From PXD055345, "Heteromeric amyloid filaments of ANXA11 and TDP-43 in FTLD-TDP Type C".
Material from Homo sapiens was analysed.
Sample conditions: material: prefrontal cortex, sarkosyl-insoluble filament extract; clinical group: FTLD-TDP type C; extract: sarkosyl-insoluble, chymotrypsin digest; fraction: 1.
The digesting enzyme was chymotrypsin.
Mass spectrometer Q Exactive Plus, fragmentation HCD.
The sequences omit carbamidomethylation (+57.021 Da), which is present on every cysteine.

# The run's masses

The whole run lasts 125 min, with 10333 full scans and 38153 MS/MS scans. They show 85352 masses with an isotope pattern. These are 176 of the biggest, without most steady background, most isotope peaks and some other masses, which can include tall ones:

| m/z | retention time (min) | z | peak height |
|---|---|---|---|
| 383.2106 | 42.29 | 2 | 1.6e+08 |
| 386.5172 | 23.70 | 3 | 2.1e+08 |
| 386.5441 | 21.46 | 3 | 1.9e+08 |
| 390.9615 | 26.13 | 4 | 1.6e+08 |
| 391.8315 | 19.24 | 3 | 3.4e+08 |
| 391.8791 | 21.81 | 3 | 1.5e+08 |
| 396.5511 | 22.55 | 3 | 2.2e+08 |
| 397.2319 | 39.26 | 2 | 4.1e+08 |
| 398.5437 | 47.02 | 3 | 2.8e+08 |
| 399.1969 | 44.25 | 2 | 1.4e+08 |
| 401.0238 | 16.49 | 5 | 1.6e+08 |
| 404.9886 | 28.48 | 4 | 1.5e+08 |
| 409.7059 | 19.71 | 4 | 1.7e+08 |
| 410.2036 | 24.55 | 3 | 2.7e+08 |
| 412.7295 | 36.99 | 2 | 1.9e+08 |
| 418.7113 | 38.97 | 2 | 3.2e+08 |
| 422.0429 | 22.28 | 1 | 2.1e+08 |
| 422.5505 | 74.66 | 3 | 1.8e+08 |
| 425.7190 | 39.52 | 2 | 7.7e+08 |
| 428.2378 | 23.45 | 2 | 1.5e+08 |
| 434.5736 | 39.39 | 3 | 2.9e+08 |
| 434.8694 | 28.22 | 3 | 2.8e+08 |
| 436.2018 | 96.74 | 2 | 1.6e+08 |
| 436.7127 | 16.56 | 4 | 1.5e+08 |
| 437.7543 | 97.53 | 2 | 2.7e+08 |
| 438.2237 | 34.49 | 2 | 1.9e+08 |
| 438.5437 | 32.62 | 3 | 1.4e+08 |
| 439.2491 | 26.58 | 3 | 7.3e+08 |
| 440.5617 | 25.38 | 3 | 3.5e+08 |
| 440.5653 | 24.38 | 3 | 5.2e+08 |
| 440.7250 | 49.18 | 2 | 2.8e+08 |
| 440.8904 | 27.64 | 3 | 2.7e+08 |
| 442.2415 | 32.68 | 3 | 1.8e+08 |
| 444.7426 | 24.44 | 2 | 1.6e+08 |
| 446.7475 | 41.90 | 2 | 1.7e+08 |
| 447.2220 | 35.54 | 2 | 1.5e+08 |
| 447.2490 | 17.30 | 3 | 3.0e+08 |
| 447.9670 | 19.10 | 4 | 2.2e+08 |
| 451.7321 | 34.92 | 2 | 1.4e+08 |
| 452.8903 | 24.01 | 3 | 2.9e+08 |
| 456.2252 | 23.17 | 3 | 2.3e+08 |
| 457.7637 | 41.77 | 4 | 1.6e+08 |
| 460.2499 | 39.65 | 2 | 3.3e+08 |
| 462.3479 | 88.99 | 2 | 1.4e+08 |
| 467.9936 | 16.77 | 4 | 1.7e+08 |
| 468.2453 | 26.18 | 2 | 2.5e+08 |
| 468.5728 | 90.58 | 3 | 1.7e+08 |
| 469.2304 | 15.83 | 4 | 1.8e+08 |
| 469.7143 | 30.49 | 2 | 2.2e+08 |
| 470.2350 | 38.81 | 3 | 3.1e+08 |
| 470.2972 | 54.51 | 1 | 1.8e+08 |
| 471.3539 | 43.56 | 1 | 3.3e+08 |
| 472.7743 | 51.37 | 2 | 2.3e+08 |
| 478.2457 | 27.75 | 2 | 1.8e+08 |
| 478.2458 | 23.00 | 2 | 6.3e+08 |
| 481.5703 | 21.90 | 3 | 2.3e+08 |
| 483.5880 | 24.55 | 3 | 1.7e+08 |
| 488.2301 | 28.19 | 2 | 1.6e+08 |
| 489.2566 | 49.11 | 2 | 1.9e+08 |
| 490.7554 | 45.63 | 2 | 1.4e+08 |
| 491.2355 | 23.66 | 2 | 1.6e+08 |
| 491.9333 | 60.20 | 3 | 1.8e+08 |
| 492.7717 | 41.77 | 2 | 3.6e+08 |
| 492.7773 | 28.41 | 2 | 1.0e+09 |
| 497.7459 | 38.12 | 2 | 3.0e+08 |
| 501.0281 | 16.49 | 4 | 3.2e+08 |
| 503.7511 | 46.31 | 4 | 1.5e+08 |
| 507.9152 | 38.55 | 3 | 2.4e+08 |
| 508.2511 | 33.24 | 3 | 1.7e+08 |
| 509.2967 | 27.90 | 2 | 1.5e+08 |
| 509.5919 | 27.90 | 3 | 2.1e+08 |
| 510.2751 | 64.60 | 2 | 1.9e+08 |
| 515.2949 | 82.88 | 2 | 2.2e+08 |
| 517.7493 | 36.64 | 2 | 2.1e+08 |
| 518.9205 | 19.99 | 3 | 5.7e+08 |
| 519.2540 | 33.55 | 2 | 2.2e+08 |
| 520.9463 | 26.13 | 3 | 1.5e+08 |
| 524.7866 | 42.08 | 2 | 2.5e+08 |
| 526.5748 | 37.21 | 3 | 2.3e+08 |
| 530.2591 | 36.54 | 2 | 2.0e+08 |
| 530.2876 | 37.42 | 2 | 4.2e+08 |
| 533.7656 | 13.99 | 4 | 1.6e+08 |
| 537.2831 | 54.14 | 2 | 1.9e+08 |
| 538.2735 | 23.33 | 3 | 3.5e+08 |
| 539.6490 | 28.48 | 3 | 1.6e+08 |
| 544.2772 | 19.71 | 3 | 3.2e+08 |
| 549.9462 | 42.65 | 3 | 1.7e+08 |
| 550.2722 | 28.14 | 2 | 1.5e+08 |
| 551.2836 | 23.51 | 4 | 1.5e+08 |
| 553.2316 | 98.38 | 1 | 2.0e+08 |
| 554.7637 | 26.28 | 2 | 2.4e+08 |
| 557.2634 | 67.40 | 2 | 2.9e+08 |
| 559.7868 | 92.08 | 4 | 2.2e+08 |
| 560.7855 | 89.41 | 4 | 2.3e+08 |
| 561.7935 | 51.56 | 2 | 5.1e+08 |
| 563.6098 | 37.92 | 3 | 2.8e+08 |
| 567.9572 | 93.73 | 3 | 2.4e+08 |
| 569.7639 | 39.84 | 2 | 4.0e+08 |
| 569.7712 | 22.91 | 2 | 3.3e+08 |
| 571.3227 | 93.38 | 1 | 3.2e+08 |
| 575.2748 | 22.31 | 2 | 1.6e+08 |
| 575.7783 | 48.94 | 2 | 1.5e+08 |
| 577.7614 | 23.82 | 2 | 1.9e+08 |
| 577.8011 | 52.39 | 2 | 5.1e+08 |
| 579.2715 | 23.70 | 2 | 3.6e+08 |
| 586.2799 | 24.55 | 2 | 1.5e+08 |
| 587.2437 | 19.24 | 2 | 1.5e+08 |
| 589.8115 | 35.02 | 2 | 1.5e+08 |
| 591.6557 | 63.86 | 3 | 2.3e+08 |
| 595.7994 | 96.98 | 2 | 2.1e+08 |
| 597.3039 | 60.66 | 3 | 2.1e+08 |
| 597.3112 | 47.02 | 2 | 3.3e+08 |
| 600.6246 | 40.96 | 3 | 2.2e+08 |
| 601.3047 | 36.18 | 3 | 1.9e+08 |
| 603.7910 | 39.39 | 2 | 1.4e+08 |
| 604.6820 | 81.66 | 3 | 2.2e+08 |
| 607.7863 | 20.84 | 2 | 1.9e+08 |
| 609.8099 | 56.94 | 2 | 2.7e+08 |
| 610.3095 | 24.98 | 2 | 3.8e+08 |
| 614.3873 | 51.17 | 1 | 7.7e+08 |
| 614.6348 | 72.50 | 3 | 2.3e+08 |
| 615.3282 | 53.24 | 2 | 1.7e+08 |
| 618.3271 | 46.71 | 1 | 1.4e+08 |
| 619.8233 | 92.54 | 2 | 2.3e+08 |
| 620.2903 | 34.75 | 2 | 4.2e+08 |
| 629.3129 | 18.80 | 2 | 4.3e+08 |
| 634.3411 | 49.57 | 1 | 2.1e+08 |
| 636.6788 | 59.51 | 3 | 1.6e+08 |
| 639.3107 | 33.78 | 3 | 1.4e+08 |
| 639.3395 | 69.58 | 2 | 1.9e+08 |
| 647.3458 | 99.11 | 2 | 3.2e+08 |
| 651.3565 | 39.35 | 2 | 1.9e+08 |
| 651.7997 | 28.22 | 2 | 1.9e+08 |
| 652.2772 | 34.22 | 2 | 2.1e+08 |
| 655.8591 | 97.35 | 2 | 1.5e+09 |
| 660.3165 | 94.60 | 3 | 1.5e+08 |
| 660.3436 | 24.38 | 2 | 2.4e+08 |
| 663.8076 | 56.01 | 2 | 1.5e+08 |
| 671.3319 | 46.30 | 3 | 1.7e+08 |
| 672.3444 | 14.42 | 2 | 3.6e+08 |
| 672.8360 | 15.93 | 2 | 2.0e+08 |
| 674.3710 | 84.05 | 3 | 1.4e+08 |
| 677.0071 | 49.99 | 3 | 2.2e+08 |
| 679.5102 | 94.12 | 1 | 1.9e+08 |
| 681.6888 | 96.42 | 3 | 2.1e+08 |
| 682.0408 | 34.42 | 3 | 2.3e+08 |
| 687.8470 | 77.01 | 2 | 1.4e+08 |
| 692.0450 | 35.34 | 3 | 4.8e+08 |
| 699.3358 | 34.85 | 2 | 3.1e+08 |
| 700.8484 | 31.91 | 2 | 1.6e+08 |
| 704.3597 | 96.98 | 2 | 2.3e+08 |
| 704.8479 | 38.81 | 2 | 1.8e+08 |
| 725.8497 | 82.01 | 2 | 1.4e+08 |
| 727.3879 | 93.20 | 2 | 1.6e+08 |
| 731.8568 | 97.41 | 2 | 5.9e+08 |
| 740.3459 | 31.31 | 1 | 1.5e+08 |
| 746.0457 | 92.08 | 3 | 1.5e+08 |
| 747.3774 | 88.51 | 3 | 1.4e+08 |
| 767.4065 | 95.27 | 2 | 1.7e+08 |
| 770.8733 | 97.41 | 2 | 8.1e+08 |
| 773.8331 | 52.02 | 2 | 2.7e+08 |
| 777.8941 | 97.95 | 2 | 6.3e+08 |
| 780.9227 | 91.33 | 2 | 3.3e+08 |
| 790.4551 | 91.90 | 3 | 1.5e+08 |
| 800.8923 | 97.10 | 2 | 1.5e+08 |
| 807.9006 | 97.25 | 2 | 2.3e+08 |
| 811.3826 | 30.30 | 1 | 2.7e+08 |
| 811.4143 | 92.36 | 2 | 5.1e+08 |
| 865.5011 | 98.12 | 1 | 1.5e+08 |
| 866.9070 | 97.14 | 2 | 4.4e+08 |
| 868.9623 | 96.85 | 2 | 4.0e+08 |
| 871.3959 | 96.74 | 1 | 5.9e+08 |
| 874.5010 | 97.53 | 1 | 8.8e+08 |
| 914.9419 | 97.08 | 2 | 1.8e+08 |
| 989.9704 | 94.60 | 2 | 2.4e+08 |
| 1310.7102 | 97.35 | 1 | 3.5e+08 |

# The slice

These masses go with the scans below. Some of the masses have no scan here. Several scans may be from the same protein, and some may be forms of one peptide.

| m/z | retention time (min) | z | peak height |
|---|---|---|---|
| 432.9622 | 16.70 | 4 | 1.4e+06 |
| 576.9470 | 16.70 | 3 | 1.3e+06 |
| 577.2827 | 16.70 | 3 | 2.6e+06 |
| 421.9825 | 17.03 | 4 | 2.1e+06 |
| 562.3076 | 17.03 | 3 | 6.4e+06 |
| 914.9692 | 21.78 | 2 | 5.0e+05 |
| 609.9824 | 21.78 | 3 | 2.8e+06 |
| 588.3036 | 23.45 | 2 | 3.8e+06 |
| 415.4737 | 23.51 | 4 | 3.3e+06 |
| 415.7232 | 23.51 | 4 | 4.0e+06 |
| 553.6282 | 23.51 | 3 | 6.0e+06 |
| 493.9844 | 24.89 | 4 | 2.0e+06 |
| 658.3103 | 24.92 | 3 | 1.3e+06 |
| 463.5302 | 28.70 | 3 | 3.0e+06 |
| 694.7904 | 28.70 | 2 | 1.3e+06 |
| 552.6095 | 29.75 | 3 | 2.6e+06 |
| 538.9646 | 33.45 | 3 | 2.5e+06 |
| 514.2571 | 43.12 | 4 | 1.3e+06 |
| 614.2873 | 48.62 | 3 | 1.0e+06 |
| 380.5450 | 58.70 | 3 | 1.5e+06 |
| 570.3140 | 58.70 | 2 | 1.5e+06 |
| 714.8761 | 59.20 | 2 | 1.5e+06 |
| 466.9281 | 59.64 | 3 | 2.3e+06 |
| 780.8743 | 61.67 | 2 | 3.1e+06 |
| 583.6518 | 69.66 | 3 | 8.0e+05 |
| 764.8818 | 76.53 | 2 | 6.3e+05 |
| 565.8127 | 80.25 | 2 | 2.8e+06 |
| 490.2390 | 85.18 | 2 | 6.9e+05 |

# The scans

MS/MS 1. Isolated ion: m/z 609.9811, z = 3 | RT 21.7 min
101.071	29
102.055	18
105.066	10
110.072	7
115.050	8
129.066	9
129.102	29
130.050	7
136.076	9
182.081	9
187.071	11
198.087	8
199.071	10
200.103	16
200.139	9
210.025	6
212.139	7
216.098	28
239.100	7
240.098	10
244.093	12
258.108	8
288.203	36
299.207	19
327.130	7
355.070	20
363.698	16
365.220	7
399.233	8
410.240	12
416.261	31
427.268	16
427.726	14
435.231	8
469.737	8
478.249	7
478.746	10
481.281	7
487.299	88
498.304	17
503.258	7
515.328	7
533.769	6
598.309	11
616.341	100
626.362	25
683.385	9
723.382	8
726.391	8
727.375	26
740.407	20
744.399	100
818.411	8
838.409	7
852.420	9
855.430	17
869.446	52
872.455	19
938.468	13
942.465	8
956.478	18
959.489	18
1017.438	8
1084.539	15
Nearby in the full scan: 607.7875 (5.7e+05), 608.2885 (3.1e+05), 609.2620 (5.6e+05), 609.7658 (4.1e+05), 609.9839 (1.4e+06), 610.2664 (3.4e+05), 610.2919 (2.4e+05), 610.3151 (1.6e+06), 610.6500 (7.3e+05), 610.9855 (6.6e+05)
Ranked matches:
1. KAVQAQGGESQQEAQRL, almost certain, 99%
Protein: Nuclear mitotic apparatus protein 1 (NUMA1, Q14980)
Fragment matches: {"288.203": "y2", "416.261": "y3", "487.299": "y4", "616.341": "y5", "744.399": "y6", "872.455": "y7", "959.489": "y8", "200.139": "b2", "299.207": "b3", "427.268": "b4", "498.304": "b5", "626.362": "b6", "683.385": "b7", "740.407": "b8", "869.446": "b9", "435.231": "b9^2", "956.478": "b10", "478.746": "b10^2", "1084.539": "b11", "399.233": "y3-NH3", "726.391": "y6-H2O", "727.375": "y6-NH3", "363.698": "y6-H2O^2", "855.430": "y7-NH3", "427.726": "y7-H2O^2", "942.465": "y8-NH3", "410.240": "b4-NH3", "481.281": "b5-NH3", "723.382": "b8-NH3", "852.420": "b9-NH3", "938.468": "b10-H2O", "469.737": "b10-H2O^2", "533.769": "b11-H2O^2", "115.050": "GG internal", "187.071": "GE internal", "198.087": "SQ-H2O internal", "200.103": "QA internal", "216.098": "SQ internal", "240.098": "QE-H2O internal", "244.093": "GGE internal", "258.108": "QE internal", "101.071": "immonium Q", "102.055": "immonium E"}

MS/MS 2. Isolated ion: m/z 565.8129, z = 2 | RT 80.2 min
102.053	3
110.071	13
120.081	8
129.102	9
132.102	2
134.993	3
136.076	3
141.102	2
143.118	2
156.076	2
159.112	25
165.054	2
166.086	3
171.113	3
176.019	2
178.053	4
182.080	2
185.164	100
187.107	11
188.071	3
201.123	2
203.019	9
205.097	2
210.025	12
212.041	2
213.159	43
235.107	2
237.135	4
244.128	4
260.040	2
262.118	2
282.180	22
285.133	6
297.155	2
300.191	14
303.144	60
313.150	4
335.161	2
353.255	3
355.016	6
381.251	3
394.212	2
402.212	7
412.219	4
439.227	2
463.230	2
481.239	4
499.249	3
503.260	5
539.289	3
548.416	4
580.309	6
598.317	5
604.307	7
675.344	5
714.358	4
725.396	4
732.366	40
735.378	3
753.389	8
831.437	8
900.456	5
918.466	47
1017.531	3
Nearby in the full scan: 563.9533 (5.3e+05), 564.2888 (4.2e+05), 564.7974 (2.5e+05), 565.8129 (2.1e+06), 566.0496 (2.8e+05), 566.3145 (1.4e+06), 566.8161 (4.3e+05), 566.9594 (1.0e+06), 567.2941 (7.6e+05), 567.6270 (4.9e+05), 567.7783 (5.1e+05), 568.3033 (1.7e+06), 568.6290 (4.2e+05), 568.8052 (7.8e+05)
Ranked matches:
1. LVSVGATTVHF, almost certain, 99%
Protein: EPM2A-interacting protein 1 (EPM2AIP1, Q7L775)
Fragment matches: {"166.086": "y1", "303.144": "y2", "402.212": "y3", "503.260": "y4", "604.307": "y5", "675.344": "y6", "732.366": "y7", "831.437": "y8", "918.466": "y9", "1017.531": "y10", "213.159": "b2", "300.191": "b3", "285.133": "y2-H2O", "714.358": "y7-H2O", "900.456": "y9-H2O", "282.180": "b3-H2O", "381.251": "b4-H2O", "185.164": "a2", "159.112": "VS-CO internal", "187.107": "VS internal", "201.123": "TV internal", "237.135": "VH internal", "244.128": "SVG internal", "439.227": "TTVH internal", "110.071": "immonium H", "120.081": "immonium F"}

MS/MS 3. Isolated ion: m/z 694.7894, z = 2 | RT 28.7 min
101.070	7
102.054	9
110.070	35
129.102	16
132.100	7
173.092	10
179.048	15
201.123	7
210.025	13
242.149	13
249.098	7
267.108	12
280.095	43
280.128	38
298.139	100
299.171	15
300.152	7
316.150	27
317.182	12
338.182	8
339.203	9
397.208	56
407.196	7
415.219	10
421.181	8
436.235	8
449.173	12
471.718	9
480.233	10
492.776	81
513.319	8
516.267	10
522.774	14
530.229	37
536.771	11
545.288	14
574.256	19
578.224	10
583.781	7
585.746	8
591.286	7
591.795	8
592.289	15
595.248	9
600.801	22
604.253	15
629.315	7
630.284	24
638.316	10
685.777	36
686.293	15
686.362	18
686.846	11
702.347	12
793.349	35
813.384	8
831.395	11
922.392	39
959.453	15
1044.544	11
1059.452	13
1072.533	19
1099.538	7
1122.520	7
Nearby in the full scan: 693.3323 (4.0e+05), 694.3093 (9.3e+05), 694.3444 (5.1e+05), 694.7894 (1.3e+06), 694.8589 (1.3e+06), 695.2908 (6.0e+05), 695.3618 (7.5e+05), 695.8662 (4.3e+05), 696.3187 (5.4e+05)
Ranked matches:
1. EAEHEYYERY, almost certain, 99%
Protein: EPM2A-interacting protein 1 (EPM2AIP1, Q7L775)
Fragment matches: {"338.182": "y2", "630.284": "y4", "793.349": "y5", "922.392": "y6", "1059.452": "y7", "530.229": "y7^2", "604.253": "b9^2", "585.746": "y8-H2O^2", "449.173": "b4-H2O", "578.224": "b5-H2O", "595.248": "b9-H2O^2", "102.054": "a1", "173.092": "a2", "110.070": "immonium H"}
Likely also present: SRSNEKEQLQGL (2+), giving y1 132.100, y3 317.182, b5 574.256, b6 702.347, b7 831.395, b8 959.453, b9 1072.533

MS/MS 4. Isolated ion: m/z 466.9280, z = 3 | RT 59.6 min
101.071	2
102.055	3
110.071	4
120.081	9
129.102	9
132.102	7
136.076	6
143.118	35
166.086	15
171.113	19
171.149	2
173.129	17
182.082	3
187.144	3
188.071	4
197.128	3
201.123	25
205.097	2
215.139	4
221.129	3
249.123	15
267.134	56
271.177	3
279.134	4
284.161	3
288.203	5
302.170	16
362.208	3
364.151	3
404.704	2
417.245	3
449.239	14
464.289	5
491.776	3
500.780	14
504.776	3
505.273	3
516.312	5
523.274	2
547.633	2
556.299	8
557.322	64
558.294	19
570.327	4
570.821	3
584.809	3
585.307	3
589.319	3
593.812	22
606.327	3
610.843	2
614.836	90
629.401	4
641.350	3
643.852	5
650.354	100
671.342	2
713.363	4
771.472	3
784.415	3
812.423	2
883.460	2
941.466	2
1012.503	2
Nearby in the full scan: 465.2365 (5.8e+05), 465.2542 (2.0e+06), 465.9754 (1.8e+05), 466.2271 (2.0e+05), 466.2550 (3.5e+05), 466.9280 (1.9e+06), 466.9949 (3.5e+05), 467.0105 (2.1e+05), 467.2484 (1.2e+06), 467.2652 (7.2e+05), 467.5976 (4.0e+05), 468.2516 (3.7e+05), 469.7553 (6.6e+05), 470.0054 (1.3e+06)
Ranked matches:
1. VADGERAALVERL, almost certain, 99%
Protein: EPM2A-interacting protein 1 (EPM2AIP1, Q7L775)
Fragment matches: {"132.102": "y1", "288.203": "y2", "417.245": "y3", "516.312": "y4", "629.401": "y5", "771.472": "y7", "464.289": "y8^2", "557.322": "y10^2", "614.836": "y11^2", "650.354": "y12^2", "171.113": "b2", "883.460": "b9", "271.177": "y2-NH3", "606.327": "y11-NH3^2", "641.350": "y12-H2O^2", "143.118": "a2", "102.055": "immonium E"}

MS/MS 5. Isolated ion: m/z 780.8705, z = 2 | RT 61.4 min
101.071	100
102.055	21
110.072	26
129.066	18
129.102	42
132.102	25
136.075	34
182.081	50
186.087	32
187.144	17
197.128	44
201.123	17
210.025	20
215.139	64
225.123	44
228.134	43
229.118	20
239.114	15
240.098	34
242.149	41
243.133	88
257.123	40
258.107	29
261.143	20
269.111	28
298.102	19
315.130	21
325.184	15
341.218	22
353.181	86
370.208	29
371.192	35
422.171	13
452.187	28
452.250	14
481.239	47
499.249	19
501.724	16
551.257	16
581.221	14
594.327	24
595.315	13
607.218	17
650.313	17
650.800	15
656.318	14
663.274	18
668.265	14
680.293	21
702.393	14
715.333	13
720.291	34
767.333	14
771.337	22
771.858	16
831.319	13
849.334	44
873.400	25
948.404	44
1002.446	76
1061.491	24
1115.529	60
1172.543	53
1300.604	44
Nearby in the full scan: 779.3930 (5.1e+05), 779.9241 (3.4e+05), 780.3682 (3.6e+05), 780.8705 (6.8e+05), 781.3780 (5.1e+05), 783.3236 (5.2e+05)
Ranked matches:
1. TSQAERAEELGQEL, highly likely, 85%
Protein: Nuclear mitotic apparatus protein 1 (NUMA1, Q14980)
Fragment matches: {"132.102": "y1", "261.143": "y2", "873.400": "b8", "1002.446": "b9", "501.724": "b9^2", "1115.529": "b10", "1172.543": "b11", "1300.604": "b12", "650.800": "b12^2", "715.333": "b13^2", "243.133": "y2-H2O", "371.192": "y3-H2O", "771.858": "p-H2O^2", "315.130": "GQE internal", "101.071": "immonium Q", "102.055": "immonium E"}

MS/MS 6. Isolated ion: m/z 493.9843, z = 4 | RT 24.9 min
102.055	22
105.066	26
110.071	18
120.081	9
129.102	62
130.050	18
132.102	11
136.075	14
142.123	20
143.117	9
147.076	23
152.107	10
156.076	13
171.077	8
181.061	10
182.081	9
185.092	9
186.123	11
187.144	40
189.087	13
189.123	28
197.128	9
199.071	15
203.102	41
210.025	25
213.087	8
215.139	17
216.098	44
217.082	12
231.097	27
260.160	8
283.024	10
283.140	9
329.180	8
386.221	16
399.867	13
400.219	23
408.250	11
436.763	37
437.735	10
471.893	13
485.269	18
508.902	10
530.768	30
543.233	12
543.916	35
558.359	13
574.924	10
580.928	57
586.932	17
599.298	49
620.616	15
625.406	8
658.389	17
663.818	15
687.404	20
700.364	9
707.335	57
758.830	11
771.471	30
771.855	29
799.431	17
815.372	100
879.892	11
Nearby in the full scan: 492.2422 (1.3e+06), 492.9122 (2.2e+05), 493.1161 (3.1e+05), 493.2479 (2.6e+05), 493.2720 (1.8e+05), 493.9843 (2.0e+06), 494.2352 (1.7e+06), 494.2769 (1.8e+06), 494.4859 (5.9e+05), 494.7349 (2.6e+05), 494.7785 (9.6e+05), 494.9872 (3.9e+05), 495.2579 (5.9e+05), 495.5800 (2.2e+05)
Ranked matches:
1. LTESESEHGERVNGRCL, almost certain, 99%
Protein: EPM2A-interacting protein 1 (EPM2AIP1, Q7L775)
Fragment matches: {"132.102": "y1", "437.735": "y7^2", "530.768": "y9^2", "599.298": "y10^2", "399.867": "y10^3", "663.818": "y11^2", "707.335": "y12^2", "471.893": "y12^3", "771.855": "y13^2", "815.372": "y14^2", "543.916": "y14^3", "879.892": "y15^2", "586.932": "y15^3", "620.616": "y16^3", "215.139": "b2", "197.128": "b2-H2O", "187.144": "a2", "102.055": "immonium E", "110.071": "immonium H"}
Likely also present: DGKEAKAVGL (2+), giving y2 189.123, y6 558.359, y7 687.404, b7 700.364, b8 799.431

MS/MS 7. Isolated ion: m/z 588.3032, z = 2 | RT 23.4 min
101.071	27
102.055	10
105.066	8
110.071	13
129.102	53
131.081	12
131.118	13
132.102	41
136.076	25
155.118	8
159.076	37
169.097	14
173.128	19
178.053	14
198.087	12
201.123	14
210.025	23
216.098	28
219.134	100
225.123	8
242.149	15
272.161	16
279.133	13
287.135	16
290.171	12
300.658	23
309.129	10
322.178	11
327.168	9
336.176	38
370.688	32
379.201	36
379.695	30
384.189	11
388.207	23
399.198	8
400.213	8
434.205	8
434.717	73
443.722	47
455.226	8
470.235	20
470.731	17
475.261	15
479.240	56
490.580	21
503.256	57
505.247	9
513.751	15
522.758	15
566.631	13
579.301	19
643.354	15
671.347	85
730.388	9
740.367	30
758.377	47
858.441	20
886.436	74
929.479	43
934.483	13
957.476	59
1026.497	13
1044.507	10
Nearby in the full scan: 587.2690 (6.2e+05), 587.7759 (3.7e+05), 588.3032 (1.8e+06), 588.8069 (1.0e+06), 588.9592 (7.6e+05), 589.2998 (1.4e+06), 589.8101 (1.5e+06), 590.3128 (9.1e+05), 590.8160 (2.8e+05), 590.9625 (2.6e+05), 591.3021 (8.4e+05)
Ranked matches:
1. STRSAPASQASL, almost certain, 99%
Protein: Nuclear mitotic apparatus protein 1 (NUMA1, Q14980)
Fragment matches: {"132.102": "y1", "219.134": "y2", "290.171": "y3", "503.256": "b5", "300.658": "b6^2", "671.347": "b7", "336.176": "b7^2", "758.377": "b8", "379.695": "b8^2", "886.436": "b9", "443.722": "b9^2", "957.476": "b10", "479.240": "b10^2", "1044.507": "b11", "522.758": "b11^2", "201.123": "y2-H2O", "272.161": "y3-H2O", "327.168": "b7-H2O^2", "740.367": "b8-H2O", "370.688": "b8-H2O^2", "434.717": "b9-H2O^2", "470.235": "b10-H2O^2", "470.731": "b10-NH3^2", "1026.497": "b11-H2O", "513.751": "b11-H2O^2", "475.261": "a5", "643.354": "a7", "730.388": "a8", "858.441": "a9", "929.479": "a10", "579.301": "p-H2O^2", "131.081": "SA-CO internal", "159.076": "SA internal", "169.097": "AP internal", "198.087": "SQ-H2O internal", "216.098": "SQ internal", "287.135": "ASQ internal", "384.189": "PASQ internal", "455.226": "PASQA internal", "101.071": "immonium Q"}

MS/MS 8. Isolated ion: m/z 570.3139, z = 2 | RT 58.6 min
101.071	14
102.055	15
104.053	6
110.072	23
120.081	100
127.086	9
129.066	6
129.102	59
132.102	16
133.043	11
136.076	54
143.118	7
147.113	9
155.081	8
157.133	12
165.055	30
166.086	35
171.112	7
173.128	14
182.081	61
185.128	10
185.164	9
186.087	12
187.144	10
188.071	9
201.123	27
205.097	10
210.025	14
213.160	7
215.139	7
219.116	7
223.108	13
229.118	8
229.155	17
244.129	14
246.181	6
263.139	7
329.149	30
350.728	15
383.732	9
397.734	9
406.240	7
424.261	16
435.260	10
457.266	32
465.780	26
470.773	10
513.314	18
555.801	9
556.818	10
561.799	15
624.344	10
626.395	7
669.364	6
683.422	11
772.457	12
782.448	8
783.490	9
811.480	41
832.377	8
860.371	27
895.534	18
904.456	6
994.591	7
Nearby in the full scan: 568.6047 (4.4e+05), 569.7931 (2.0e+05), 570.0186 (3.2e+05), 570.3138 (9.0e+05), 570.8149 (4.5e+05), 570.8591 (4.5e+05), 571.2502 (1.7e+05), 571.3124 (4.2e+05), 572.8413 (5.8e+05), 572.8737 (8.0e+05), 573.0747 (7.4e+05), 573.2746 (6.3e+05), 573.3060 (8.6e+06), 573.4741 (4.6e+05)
Ranked matches:
1. RIKDLGQFY, almost certain, 99%
Protein: EPM2A-interacting protein 1 (EPM2AIP1, Q7L775)
Fragment matches: {"182.081": "y1", "329.149": "y2", "513.314": "b4", "626.395": "b5", "683.422": "b6", "811.480": "b7", "406.240": "b7^2", "397.734": "b7-NH3^2", "470.773": "b8-H2O^2", "561.799": "p-NH3^2", "101.071": "immonium Q", "120.081": "immonium F", "136.076": "immonium Y"}

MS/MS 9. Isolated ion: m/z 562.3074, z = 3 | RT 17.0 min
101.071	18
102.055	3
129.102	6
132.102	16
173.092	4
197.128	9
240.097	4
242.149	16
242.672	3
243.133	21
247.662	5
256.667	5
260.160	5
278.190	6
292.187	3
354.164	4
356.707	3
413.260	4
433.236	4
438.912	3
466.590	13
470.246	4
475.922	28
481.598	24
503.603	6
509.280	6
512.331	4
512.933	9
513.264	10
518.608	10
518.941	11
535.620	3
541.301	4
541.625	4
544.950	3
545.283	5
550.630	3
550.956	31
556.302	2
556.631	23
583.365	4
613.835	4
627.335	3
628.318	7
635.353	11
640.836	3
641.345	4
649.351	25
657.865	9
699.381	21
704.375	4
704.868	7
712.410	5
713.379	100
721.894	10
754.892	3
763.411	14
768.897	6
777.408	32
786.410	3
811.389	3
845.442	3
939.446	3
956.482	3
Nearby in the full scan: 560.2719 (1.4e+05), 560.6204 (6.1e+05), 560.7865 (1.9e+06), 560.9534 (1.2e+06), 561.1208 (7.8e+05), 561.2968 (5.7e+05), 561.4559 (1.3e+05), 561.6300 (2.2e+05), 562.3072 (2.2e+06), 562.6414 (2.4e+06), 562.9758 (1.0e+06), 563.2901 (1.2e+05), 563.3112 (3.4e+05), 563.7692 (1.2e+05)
Ranked matches:
1. RQKVAEQERTAQQL, almost certain, 99%
Protein: Nuclear mitotic apparatus protein 1 (NUMA1, Q14980)
Fragment matches: {"132.102": "y1", "260.160": "y2", "845.442": "y7", "413.260": "b3", "512.331": "b4", "256.667": "b4^2", "583.365": "b5", "292.187": "b5^2", "712.410": "b6", "356.707": "b6^2", "613.835": "b10^2", "649.351": "b11^2", "713.379": "b12^2", "777.408": "b13^2", "242.149": "y2-H2O", "243.133": "y2-NH3", "699.381": "y6-NH3", "956.482": "y8-NH3", "628.318": "y11-NH3^2", "247.662": "b4-H2O^2", "640.836": "b11-NH3^2", "704.375": "b12-H2O^2", "704.868": "b12-NH3^2", "768.897": "b13-NH3^2", "556.302": "p-H2O^3", "556.631": "p-NH3^3", "173.092": "TA internal", "101.071": "immonium Q", "102.055": "immonium E"}

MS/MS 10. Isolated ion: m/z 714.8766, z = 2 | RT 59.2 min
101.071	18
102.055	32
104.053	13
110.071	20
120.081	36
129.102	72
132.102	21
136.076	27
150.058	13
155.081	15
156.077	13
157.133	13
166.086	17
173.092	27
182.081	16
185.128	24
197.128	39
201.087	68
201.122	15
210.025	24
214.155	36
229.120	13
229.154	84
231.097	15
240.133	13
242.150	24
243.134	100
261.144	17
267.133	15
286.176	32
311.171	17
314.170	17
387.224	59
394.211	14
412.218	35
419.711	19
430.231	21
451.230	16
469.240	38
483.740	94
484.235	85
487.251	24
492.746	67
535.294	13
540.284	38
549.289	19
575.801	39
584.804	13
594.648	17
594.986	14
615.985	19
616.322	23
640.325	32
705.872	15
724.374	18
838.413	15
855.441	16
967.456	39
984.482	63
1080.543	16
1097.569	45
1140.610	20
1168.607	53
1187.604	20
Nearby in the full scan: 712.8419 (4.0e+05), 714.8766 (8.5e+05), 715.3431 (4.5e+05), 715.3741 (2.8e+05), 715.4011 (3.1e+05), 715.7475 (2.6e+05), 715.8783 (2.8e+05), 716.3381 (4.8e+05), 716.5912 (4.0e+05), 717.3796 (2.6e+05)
Ranked matches:
1. QISRQQNELAEL, almost certain, 99%
Protein: Nuclear mitotic apparatus protein 1 (NUMA1, Q14980)
Fragment matches: {"132.102": "y1", "261.144": "y2", "1187.604": "y10", "242.150": "b2", "855.441": "b7", "984.482": "b8", "492.746": "b8^2", "1097.569": "b9", "549.289": "b9^2", "1168.607": "b10", "584.804": "b10^2", "243.134": "y2-H2O", "314.170": "y3-H2O", "311.171": "b3-H2O", "724.374": "b6-NH3", "838.413": "b7-NH3", "419.711": "b7-NH3^2", "967.456": "b8-NH3", "483.740": "b8-H2O^2", "484.235": "b8-NH3^2", "1080.543": "b9-NH3", "540.284": "b9-H2O^2", "575.801": "b10-H2O^2", "640.325": "b11-H2O^2", "101.071": "a1", "214.155": "a2", "1140.610": "a10", "705.872": "p-H2O^2", "157.133": "LA-CO internal", "173.092": "AE-CO internal", "185.128": "LA internal", "201.087": "AE internal", "201.122": "IS internal", "102.055": "immonium E"}

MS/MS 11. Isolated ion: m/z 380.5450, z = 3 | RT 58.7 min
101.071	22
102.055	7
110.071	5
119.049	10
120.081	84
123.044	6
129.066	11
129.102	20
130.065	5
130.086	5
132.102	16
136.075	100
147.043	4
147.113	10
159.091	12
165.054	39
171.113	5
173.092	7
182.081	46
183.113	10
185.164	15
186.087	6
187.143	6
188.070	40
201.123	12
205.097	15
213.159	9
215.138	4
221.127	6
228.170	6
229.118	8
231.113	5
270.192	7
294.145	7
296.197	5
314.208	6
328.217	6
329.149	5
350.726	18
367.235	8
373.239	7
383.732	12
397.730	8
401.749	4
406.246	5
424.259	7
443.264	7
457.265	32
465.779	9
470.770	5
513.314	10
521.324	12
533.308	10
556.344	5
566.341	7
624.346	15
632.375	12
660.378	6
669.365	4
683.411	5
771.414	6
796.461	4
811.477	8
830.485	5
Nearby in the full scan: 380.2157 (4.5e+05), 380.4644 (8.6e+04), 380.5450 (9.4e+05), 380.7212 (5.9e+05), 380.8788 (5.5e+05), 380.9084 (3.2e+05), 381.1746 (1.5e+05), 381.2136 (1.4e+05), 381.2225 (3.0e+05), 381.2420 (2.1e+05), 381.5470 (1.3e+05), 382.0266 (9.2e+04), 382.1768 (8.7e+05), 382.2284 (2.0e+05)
The same neutral mass as scan 8, in a different charge state and at about the same time. The peaks in common include that scan's b4, b7, b7^2, y1 and y2.
Ranked matches:
1. RIKDLGQFY, almost certain, 99%
Protein: EPM2A-interacting protein 1 (EPM2AIP1, Q7L775)
Fragment matches: {"182.081": "y1", "329.149": "y2", "270.192": "b2", "513.314": "b4", "811.477": "b7", "406.246": "b7^2", "397.730": "b7-NH3^2", "470.770": "b8-H2O^2", "101.071": "immonium Q", "120.081": "immonium F", "136.075": "immonium Y"}
Likely also present: GAVKSLW (2+), giving b2 129.066, y1 205.097, b5 443.264, y4 533.308, b6 556.344, y5 632.375

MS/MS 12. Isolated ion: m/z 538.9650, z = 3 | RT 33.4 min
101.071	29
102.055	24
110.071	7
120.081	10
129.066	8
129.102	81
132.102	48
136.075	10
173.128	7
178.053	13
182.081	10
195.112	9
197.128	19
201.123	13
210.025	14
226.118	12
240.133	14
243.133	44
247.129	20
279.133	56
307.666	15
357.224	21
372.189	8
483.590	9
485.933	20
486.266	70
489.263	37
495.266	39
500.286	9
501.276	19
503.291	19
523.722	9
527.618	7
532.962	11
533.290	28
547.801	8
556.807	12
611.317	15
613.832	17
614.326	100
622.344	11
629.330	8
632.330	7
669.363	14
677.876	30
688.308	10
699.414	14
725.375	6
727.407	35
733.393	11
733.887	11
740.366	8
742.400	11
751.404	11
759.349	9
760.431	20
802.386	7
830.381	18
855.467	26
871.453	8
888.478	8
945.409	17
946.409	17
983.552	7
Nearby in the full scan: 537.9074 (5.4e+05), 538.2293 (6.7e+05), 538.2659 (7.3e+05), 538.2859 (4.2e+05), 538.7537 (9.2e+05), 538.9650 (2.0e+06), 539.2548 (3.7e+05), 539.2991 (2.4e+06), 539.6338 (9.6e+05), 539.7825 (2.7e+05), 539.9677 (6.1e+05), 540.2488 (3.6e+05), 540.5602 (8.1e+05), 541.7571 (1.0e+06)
Ranked matches:
1. RSLEQLQKENKEL, almost certain, 99%
Protein: Nuclear mitotic apparatus protein 1 (NUMA1, Q14980)
Fragment matches: {"132.102": "y1", "632.330": "y5", "760.431": "y6", "888.478": "y7", "501.276": "y8^2", "357.224": "b3", "486.266": "b4", "614.326": "b5", "307.666": "b5^2", "727.407": "b6", "855.467": "b7", "983.552": "b8", "556.807": "b9^2", "613.832": "b10^2", "677.876": "b11^2", "742.400": "b12^2", "243.133": "y2-H2O", "871.453": "y7-NH3", "547.801": "b9-H2O^2", "669.363": "b11-NH3^2", "733.393": "b12-H2O^2", "733.887": "b12-NH3^2", "699.414": "a6", "532.962": "p-H2O^3", "533.290": "p-NH3^3", "173.128": "SL-CO internal", "201.123": "SL internal", "372.189": "KEN internal", "101.071": "immonium Q", "102.055": "immonium E"}

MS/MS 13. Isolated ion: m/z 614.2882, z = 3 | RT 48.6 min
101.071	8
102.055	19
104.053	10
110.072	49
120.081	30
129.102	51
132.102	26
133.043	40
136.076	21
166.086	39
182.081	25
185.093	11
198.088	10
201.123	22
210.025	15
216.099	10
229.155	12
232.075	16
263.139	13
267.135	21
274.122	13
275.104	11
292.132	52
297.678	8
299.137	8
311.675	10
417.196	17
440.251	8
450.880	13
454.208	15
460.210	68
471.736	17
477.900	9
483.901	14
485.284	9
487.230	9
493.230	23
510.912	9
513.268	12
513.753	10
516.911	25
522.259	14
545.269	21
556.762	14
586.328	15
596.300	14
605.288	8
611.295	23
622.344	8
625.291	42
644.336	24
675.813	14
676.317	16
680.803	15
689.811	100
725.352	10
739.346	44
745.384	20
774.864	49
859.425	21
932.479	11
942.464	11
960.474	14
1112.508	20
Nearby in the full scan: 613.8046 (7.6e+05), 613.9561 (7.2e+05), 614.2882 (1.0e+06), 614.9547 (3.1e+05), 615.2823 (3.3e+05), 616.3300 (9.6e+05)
Ranked matches:
1. RQISHTEMEHEVACL selected as M+1, almost certain, 99%
Protein: DNA damage-binding protein 1 (DDB1, Q16531)
Fragment matches: {"132.102": "y1", "292.132": "y2", "485.284": "b4", "622.344": "b5", "311.675": "b5^2", "1112.508": "b9", "556.762": "b9^2", "625.291": "b10^2", "689.811": "b11^2", "739.346": "b12^2", "774.864": "b13^2", "274.122": "y2-H2O", "680.803": "b11-H2O^2", "101.071": "immonium Q", "102.055": "immonium E", "104.053": "immonium M", "110.072": "immonium H", "133.043": "immonium C(cam)"}

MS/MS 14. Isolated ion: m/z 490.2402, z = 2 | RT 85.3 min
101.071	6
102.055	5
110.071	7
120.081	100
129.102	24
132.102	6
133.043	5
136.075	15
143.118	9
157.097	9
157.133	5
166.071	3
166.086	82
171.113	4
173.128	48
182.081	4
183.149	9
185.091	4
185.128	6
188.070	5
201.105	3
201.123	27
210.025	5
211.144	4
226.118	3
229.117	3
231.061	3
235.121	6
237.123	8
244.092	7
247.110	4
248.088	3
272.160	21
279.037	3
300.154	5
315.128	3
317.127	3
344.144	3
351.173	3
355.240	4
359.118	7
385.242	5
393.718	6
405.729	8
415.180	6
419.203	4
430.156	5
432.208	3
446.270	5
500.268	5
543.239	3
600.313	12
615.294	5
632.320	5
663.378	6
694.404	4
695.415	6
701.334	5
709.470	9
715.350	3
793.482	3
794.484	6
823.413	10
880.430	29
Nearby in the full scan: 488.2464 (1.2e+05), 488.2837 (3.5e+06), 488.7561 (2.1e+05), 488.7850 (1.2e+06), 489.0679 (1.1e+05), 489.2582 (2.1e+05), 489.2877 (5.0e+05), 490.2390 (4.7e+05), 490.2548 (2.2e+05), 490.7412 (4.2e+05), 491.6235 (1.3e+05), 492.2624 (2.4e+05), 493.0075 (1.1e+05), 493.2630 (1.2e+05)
Ranked matches:
1. SLALDDQAF, almost certain, 98%
Protein: EPM2A-interacting protein 1 (EPM2AIP1, Q7L775)
Fragment matches: {"166.086": "y1", "237.123": "y2", "201.123": "b2", "272.160": "b3", "385.242": "b4", "500.268": "b5", "615.294": "b6", "173.128": "a2", "157.133": "LA-CO internal", "185.128": "LA internal", "229.117": "LD internal", "231.061": "DD internal", "244.092": "DQ internal", "300.154": "ALD internal", "315.128": "DQA internal", "344.144": "LDD internal", "359.118": "DDQ internal", "415.180": "ALDD internal", "430.156": "DDQA internal", "101.071": "immonium Q", "120.081": "immonium F"}

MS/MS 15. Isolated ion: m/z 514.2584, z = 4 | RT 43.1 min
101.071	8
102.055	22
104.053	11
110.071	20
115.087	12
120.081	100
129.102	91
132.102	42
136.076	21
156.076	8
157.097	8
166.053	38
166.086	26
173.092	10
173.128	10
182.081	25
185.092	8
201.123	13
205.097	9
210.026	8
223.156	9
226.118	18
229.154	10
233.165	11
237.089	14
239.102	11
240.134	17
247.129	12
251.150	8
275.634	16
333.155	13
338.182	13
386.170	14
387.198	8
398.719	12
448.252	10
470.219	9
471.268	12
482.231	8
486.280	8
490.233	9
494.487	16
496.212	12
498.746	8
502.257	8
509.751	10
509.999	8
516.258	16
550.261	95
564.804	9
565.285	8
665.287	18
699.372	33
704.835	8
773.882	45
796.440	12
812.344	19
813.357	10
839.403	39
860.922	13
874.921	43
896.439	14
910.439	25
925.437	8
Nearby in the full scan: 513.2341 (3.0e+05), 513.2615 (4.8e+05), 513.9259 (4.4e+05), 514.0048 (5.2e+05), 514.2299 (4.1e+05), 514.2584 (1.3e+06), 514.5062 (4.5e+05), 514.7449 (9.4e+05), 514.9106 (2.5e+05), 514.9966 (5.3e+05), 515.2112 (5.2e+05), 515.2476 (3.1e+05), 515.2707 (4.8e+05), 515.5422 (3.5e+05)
Ranked matches:
1. KQQNKEDEKIFDPDRY selected as M+1, highly likely, 90%
Protein: EPM2A-interacting protein 1 (EPM2AIP1, Q7L775)
Fragment matches: {"182.081": "y1", "338.182": "y2", "550.261": "y4", "275.634": "y4^2", "665.287": "y5", "925.437": "y7", "240.134": "b2-NH3", "120.081": "b2-H2O^2", "482.231": "b4-NH3", "509.751": "p-NH3^4", "101.071": "immonium Q", "102.055": "immonium E", "136.076": "immonium Y", "509.999": "p-NH3^4 M+1"}

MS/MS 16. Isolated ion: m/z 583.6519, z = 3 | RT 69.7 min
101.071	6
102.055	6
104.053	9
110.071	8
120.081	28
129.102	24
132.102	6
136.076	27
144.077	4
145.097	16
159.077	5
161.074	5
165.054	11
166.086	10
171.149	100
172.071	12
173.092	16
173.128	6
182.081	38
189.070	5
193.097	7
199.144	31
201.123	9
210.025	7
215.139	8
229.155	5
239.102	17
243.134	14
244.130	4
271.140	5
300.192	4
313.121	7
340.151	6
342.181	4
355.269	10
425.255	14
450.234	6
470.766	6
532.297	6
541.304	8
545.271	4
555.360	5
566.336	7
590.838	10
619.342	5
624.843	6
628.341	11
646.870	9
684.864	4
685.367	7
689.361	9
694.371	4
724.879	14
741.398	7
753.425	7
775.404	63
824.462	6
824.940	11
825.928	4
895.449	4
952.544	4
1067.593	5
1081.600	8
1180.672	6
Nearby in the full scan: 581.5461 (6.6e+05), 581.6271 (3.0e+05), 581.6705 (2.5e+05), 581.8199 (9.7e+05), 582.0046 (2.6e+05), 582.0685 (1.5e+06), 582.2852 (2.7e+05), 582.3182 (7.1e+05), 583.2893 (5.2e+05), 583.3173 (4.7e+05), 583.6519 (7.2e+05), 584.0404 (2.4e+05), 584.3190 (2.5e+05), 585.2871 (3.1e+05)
Ranked matches:
1. VVTAEGLRPVKEVGMY selected as M+1, highly likely, 90%
Protein: DNA damage-binding protein 1 (DDB1, Q16531)
Fragment matches: {"182.081": "y1", "313.121": "y2", "624.843": "y11^2", "689.361": "y12^2", "724.879": "y13^2", "775.404": "y14^2", "824.940": "y15^2", "199.144": "b2", "300.192": "b3", "171.149": "a2", "145.097": "TA-CO internal", "161.074": "GM-CO internal", "173.092": "TA internal", "173.128": "VT-CO internal", "189.070": "GM internal", "201.123": "VT internal", "102.055": "immonium E", "104.053": "immonium M", "136.076": "immonium Y"}

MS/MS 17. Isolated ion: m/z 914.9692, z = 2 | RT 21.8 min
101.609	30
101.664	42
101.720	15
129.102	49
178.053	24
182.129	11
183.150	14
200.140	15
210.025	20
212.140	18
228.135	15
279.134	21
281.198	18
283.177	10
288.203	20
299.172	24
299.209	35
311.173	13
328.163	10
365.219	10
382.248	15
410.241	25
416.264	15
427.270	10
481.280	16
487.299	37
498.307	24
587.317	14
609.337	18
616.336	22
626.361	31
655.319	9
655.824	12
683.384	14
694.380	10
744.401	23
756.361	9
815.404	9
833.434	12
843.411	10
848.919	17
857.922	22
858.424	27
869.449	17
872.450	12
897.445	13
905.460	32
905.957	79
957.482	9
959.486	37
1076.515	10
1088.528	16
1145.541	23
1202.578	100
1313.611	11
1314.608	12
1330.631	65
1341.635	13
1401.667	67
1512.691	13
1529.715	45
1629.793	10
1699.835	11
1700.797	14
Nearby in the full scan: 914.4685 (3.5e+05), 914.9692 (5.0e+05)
Ranked matches:
1. KAVQAQGGESQQEAQRL selected as M+1, almost certain, 99%
Protein: Nuclear mitotic apparatus protein 1 (NUMA1, Q14980)
Fragment matches: {"288.203": "y2", "416.264": "y3", "487.299": "y4", "616.336": "y5", "744.401": "y6", "872.450": "y7", "959.486": "y8", "1088.528": "y9", "1145.541": "y10", "1202.578": "y11", "1330.631": "y12", "1401.667": "y13", "1529.715": "y14", "1699.835": "y16", "200.140": "b2", "299.209": "b3", "427.270": "b4", "498.307": "b5", "626.361": "b6", "683.384": "b7", "869.449": "b9", "1341.635": "b13", "848.919": "b16^2", "1313.611": "y12-NH3", "1512.691": "y14-NH3", "756.361": "y14-H2O^2", "182.129": "b2-H2O", "281.198": "b3-H2O", "410.241": "b4-NH3", "481.280": "b5-NH3", "609.337": "b6-NH3", "905.460": "p-H2O^2", "905.957": "p-NH3^2", "228.135": "VQ internal", "299.172": "AVQ internal", "328.163": "QAQ internal", "1314.608": "y12-NH3 M+1"}

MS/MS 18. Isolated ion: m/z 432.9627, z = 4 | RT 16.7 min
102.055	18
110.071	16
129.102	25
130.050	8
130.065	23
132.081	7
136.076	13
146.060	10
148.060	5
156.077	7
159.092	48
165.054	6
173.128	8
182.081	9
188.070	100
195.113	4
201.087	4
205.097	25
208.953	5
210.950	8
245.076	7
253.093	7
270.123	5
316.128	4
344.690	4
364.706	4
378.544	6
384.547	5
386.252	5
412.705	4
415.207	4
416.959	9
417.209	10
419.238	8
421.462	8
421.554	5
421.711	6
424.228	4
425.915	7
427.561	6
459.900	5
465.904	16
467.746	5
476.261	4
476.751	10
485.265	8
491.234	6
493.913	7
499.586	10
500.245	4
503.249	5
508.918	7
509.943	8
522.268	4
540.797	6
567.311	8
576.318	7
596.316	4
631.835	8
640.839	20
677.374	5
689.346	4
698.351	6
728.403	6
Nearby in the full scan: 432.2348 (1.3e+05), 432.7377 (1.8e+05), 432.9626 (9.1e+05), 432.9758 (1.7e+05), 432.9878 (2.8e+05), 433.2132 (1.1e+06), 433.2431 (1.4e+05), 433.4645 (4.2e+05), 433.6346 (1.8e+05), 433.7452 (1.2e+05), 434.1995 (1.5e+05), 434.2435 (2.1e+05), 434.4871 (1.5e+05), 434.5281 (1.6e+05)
Ranked matches:
1. RTKVQDHSKAEDEW, almost certain, 99%
Protein: Nuclear mitotic apparatus protein 1 (NUMA1, Q14980)
Fragment matches: {"205.097": "y1", "491.234": "y12^3", "386.252": "b3", "728.403": "b6", "364.706": "b6^2", "476.751": "b8^2", "540.797": "b9^2", "576.318": "b10^2", "384.547": "b10^3", "640.839": "b11^2", "427.561": "b11^3", "698.351": "b12^2", "465.904": "b12^3", "508.918": "b13^3", "316.128": "y2-H2O", "424.228": "b7-H2O^2", "467.746": "b8-H2O^2", "567.311": "b10-H2O^2", "631.835": "b11-H2O^2", "689.346": "b12-H2O^2", "102.055": "immonium E", "110.071": "immonium H", "159.092": "immonium W"}

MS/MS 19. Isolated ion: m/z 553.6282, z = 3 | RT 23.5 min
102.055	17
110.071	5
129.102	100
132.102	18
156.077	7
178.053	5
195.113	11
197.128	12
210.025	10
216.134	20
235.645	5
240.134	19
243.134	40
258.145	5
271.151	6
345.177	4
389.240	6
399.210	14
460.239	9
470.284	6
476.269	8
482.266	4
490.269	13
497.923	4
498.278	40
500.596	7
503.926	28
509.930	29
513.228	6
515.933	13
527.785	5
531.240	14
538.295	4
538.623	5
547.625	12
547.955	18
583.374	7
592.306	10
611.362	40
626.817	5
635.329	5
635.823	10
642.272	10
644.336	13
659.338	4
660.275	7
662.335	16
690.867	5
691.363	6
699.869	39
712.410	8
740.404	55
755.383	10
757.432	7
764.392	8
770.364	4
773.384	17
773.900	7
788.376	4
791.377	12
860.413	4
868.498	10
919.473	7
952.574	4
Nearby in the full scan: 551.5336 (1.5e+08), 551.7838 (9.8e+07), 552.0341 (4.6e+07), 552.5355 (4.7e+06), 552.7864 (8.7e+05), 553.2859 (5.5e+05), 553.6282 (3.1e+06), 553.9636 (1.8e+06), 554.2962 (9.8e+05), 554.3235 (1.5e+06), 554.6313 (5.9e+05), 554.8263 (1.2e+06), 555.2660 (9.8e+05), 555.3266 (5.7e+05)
Ranked matches:
1. NRQVLEKEGESKEL, almost certain, 99%
Protein: Nuclear mitotic apparatus protein 1 (NUMA1, Q14980)
Fragment matches: {"132.102": "y1", "389.240": "y3", "476.269": "y4", "662.335": "y6", "791.377": "y7", "919.473": "y8", "460.239": "y8^2", "271.151": "b2", "399.210": "b3", "498.278": "b4", "611.362": "b5", "740.404": "b6", "868.498": "b7", "527.785": "b9^2", "592.306": "b10^2", "635.823": "b11^2", "699.869": "b12^2", "764.392": "b13^2", "243.134": "y2-H2O", "490.269": "b8-H2O^2", "626.817": "b11-H2O^2", "690.867": "b12-H2O^2", "691.363": "b12-NH3^2", "755.383": "b13-H2O^2", "470.284": "a4", "712.410": "a6", "547.625": "p-H2O^3", "547.955": "p-NH3^3", "216.134": "SK internal", "240.134": "EK-H2O internal", "258.145": "EK internal", "345.177": "ESK internal", "102.055": "immonium E"}

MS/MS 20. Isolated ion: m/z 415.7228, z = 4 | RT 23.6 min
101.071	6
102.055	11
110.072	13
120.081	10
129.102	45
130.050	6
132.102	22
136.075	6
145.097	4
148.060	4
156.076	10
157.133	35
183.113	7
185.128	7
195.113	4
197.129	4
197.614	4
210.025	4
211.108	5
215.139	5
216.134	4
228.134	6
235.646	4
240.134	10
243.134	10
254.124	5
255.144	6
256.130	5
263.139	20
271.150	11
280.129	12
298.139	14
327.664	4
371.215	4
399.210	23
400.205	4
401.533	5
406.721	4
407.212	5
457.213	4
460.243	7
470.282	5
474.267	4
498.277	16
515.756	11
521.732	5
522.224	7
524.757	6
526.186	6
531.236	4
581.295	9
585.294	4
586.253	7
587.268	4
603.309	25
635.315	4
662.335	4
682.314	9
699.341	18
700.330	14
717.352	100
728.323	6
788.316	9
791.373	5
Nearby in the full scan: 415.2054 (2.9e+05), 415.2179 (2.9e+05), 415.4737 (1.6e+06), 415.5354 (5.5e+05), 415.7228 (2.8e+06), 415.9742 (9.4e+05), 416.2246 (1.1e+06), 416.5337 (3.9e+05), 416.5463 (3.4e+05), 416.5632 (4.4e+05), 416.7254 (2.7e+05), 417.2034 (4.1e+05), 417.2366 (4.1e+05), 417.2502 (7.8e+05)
Ranked matches:
1. NRQVLEKEGESKEL selected as M+1, almost certain, 99%
Protein: Nuclear mitotic apparatus protein 1 (NUMA1, Q14980)
Fragment matches: {"132.102": "y1", "662.335": "y6", "791.373": "y7", "460.243": "y8^2", "524.757": "y9^2", "581.295": "y10^2", "271.150": "b2", "399.210": "b3", "498.277": "b4", "243.134": "y2-H2O", "515.756": "y9-H2O^2", "254.124": "b2-NH3", "371.215": "a3", "470.282": "a4", "101.071": "immonium Q", "102.055": "immonium E"}

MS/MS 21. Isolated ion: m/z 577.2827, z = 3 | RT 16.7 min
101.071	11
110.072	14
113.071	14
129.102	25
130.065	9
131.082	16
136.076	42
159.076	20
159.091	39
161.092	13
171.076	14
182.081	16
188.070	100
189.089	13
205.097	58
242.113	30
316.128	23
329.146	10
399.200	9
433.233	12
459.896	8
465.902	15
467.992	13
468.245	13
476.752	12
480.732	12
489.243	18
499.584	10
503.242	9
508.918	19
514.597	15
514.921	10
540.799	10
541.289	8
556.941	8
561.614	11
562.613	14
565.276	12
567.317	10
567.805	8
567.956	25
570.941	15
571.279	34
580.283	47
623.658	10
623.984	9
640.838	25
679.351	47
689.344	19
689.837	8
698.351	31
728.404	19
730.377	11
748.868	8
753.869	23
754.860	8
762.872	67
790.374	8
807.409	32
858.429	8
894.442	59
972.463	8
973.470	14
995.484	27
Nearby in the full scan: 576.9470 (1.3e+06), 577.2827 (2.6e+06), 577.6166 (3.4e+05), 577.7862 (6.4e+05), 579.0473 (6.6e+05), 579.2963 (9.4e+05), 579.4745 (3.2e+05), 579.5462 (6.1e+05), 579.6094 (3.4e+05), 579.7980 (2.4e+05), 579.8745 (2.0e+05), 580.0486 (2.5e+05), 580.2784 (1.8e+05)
Ranked matches:
1. RTKVQDHSKAEDEW selected as M+1, almost certain, 99%
Protein: Nuclear mitotic apparatus protein 1 (NUMA1, Q14980)
Fragment matches: {"205.097": "y1", "728.404": "b6", "433.233": "b7^2", "476.752": "b8^2", "540.799": "b9^2", "640.838": "b11^2", "698.351": "b12^2", "762.872": "b13^2", "316.128": "y2-H2O", "567.317": "b10-H2O^2", "567.805": "b10-NH3^2", "689.344": "b12-H2O^2", "689.837": "b12-NH3^2", "753.869": "b13-H2O^2", "570.941": "p-H2O^3", "101.071": "immonium Q", "110.072": "immonium H", "159.091": "immonium W", "571.279": "p-H2O^3 M+1"}

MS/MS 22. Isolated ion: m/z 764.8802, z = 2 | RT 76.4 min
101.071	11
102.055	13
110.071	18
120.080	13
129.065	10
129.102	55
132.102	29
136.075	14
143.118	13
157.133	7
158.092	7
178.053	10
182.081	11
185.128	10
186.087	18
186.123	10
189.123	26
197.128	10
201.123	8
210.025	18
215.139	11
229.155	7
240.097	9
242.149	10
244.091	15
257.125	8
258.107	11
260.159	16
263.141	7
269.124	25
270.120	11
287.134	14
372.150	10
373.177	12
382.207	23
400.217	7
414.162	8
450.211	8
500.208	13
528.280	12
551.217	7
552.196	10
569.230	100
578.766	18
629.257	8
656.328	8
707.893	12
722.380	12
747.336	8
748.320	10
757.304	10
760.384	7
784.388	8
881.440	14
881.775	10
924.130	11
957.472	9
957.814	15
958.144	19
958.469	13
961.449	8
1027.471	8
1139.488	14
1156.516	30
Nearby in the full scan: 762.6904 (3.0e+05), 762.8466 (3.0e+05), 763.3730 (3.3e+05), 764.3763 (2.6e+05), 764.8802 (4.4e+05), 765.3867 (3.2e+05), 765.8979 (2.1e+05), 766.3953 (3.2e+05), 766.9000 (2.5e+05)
Ranked matches:
1. NATIQQQDQELAGL, almost certain, 99%
Protein: Nuclear mitotic apparatus protein 1 (NUMA1, Q14980)
Fragment matches: {"132.102": "y1", "189.123": "y2", "260.159": "y3", "186.087": "b2", "287.134": "b3", "400.217": "b4", "528.280": "b5", "656.328": "b6", "784.388": "b7", "1027.471": "b9", "1156.516": "b10", "242.149": "y3-H2O", "269.124": "b3-H2O", "382.207": "b4-H2O", "1139.488": "b10-NH3", "158.092": "a2", "372.150": "QQD internal", "500.208": "QQQD internal", "101.071": "immonium Q", "102.055": "immonium E"}

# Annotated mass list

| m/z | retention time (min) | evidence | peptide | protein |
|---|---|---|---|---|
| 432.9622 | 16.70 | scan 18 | RTKVQDHSKAEDEW | NUMA1 |
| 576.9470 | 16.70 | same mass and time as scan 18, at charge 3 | RTKVQDHSKAEDEW | NUMA1 |
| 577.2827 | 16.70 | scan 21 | RTKVQDHSKAEDEW selected as M+1 | NUMA1 |
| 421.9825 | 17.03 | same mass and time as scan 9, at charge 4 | RQKVAEQERTAQQL | NUMA1 |
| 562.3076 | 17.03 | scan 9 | RQKVAEQERTAQQL | NUMA1 |
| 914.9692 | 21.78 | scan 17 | KAVQAQGGESQQEAQRL selected as M+1 | NUMA1 |
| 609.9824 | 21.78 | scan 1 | KAVQAQGGESQQEAQRL | NUMA1 |
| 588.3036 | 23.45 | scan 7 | STRSAPASQASL | NUMA1 |
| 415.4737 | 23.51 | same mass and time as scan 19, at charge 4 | NRQVLEKEGESKEL | NUMA1 |
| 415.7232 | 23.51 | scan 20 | NRQVLEKEGESKEL selected as M+1 | NUMA1 |
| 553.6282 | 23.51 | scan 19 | NRQVLEKEGESKEL | NUMA1 |
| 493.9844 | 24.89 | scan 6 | LTESESEHGERVNGRCL | EPM2AIP1 |
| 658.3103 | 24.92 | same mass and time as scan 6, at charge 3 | LTESESEHGERVNGRCL | EPM2AIP1 |
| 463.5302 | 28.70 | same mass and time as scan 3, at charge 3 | EAEHEYYERY | EPM2AIP1 |
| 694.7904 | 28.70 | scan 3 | EAEHEYYERY | EPM2AIP1 |
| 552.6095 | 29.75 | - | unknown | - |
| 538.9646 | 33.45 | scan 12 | RSLEQLQKENKEL | NUMA1 |
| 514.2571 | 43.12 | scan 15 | KQQNKEDEKIFDPDRY selected as M+1 | EPM2AIP1 |
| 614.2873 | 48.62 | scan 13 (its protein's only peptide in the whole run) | RQISHTEMEHEVACL selected as M+1 | DDB1 (rests on one peptide) |
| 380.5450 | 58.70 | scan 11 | RIKDLGQFY | EPM2AIP1 |
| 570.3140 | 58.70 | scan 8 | RIKDLGQFY | EPM2AIP1 |
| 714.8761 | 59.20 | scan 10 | QISRQQNELAEL | NUMA1 |
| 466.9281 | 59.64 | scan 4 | VADGERAALVERL | EPM2AIP1 |
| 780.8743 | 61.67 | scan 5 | TSQAERAEELGQEL | NUMA1 |
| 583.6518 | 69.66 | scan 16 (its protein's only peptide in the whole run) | VVTAEGLRPVKEVGMY selected as M+1 | DDB1 (rests on one peptide) |
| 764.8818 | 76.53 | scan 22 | NATIQQQDQELAGL | NUMA1 |
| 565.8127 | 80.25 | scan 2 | LVSVGATTVHF | EPM2AIP1 |
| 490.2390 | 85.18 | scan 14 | SLALDDQAF | EPM2AIP1 |

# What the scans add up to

- Scans 1, 5, 7, 9, 10, 12, 17, 18, 19, 20, 21 and 22: 9 peptides of Nuclear mitotic apparatus protein 1 (NUMA1, Q14980). These scans cover residues 511-524, 866-877, 1196-1209, 1238-1251, 1316-1329, 1413-1426, 1573-1589, 1636-1648 and 1837-1848 of its 2115 residues.
- Scans 2, 3, 4, 6, 8, 11, 14 and 15: 7 peptides of EPM2A-interacting protein 1 (EPM2AIP1, Q7L775). These scans cover residues 59-81, 176-184, 322-338, 362-372, 445-460 and 521-529 of its 607 residues.
- Scans 13 and 16: 2 peptides of DNA damage-binding protein 1 (DDB1, Q16531). These scans cover residues 43-58 and 527-541 of its 1140 residues.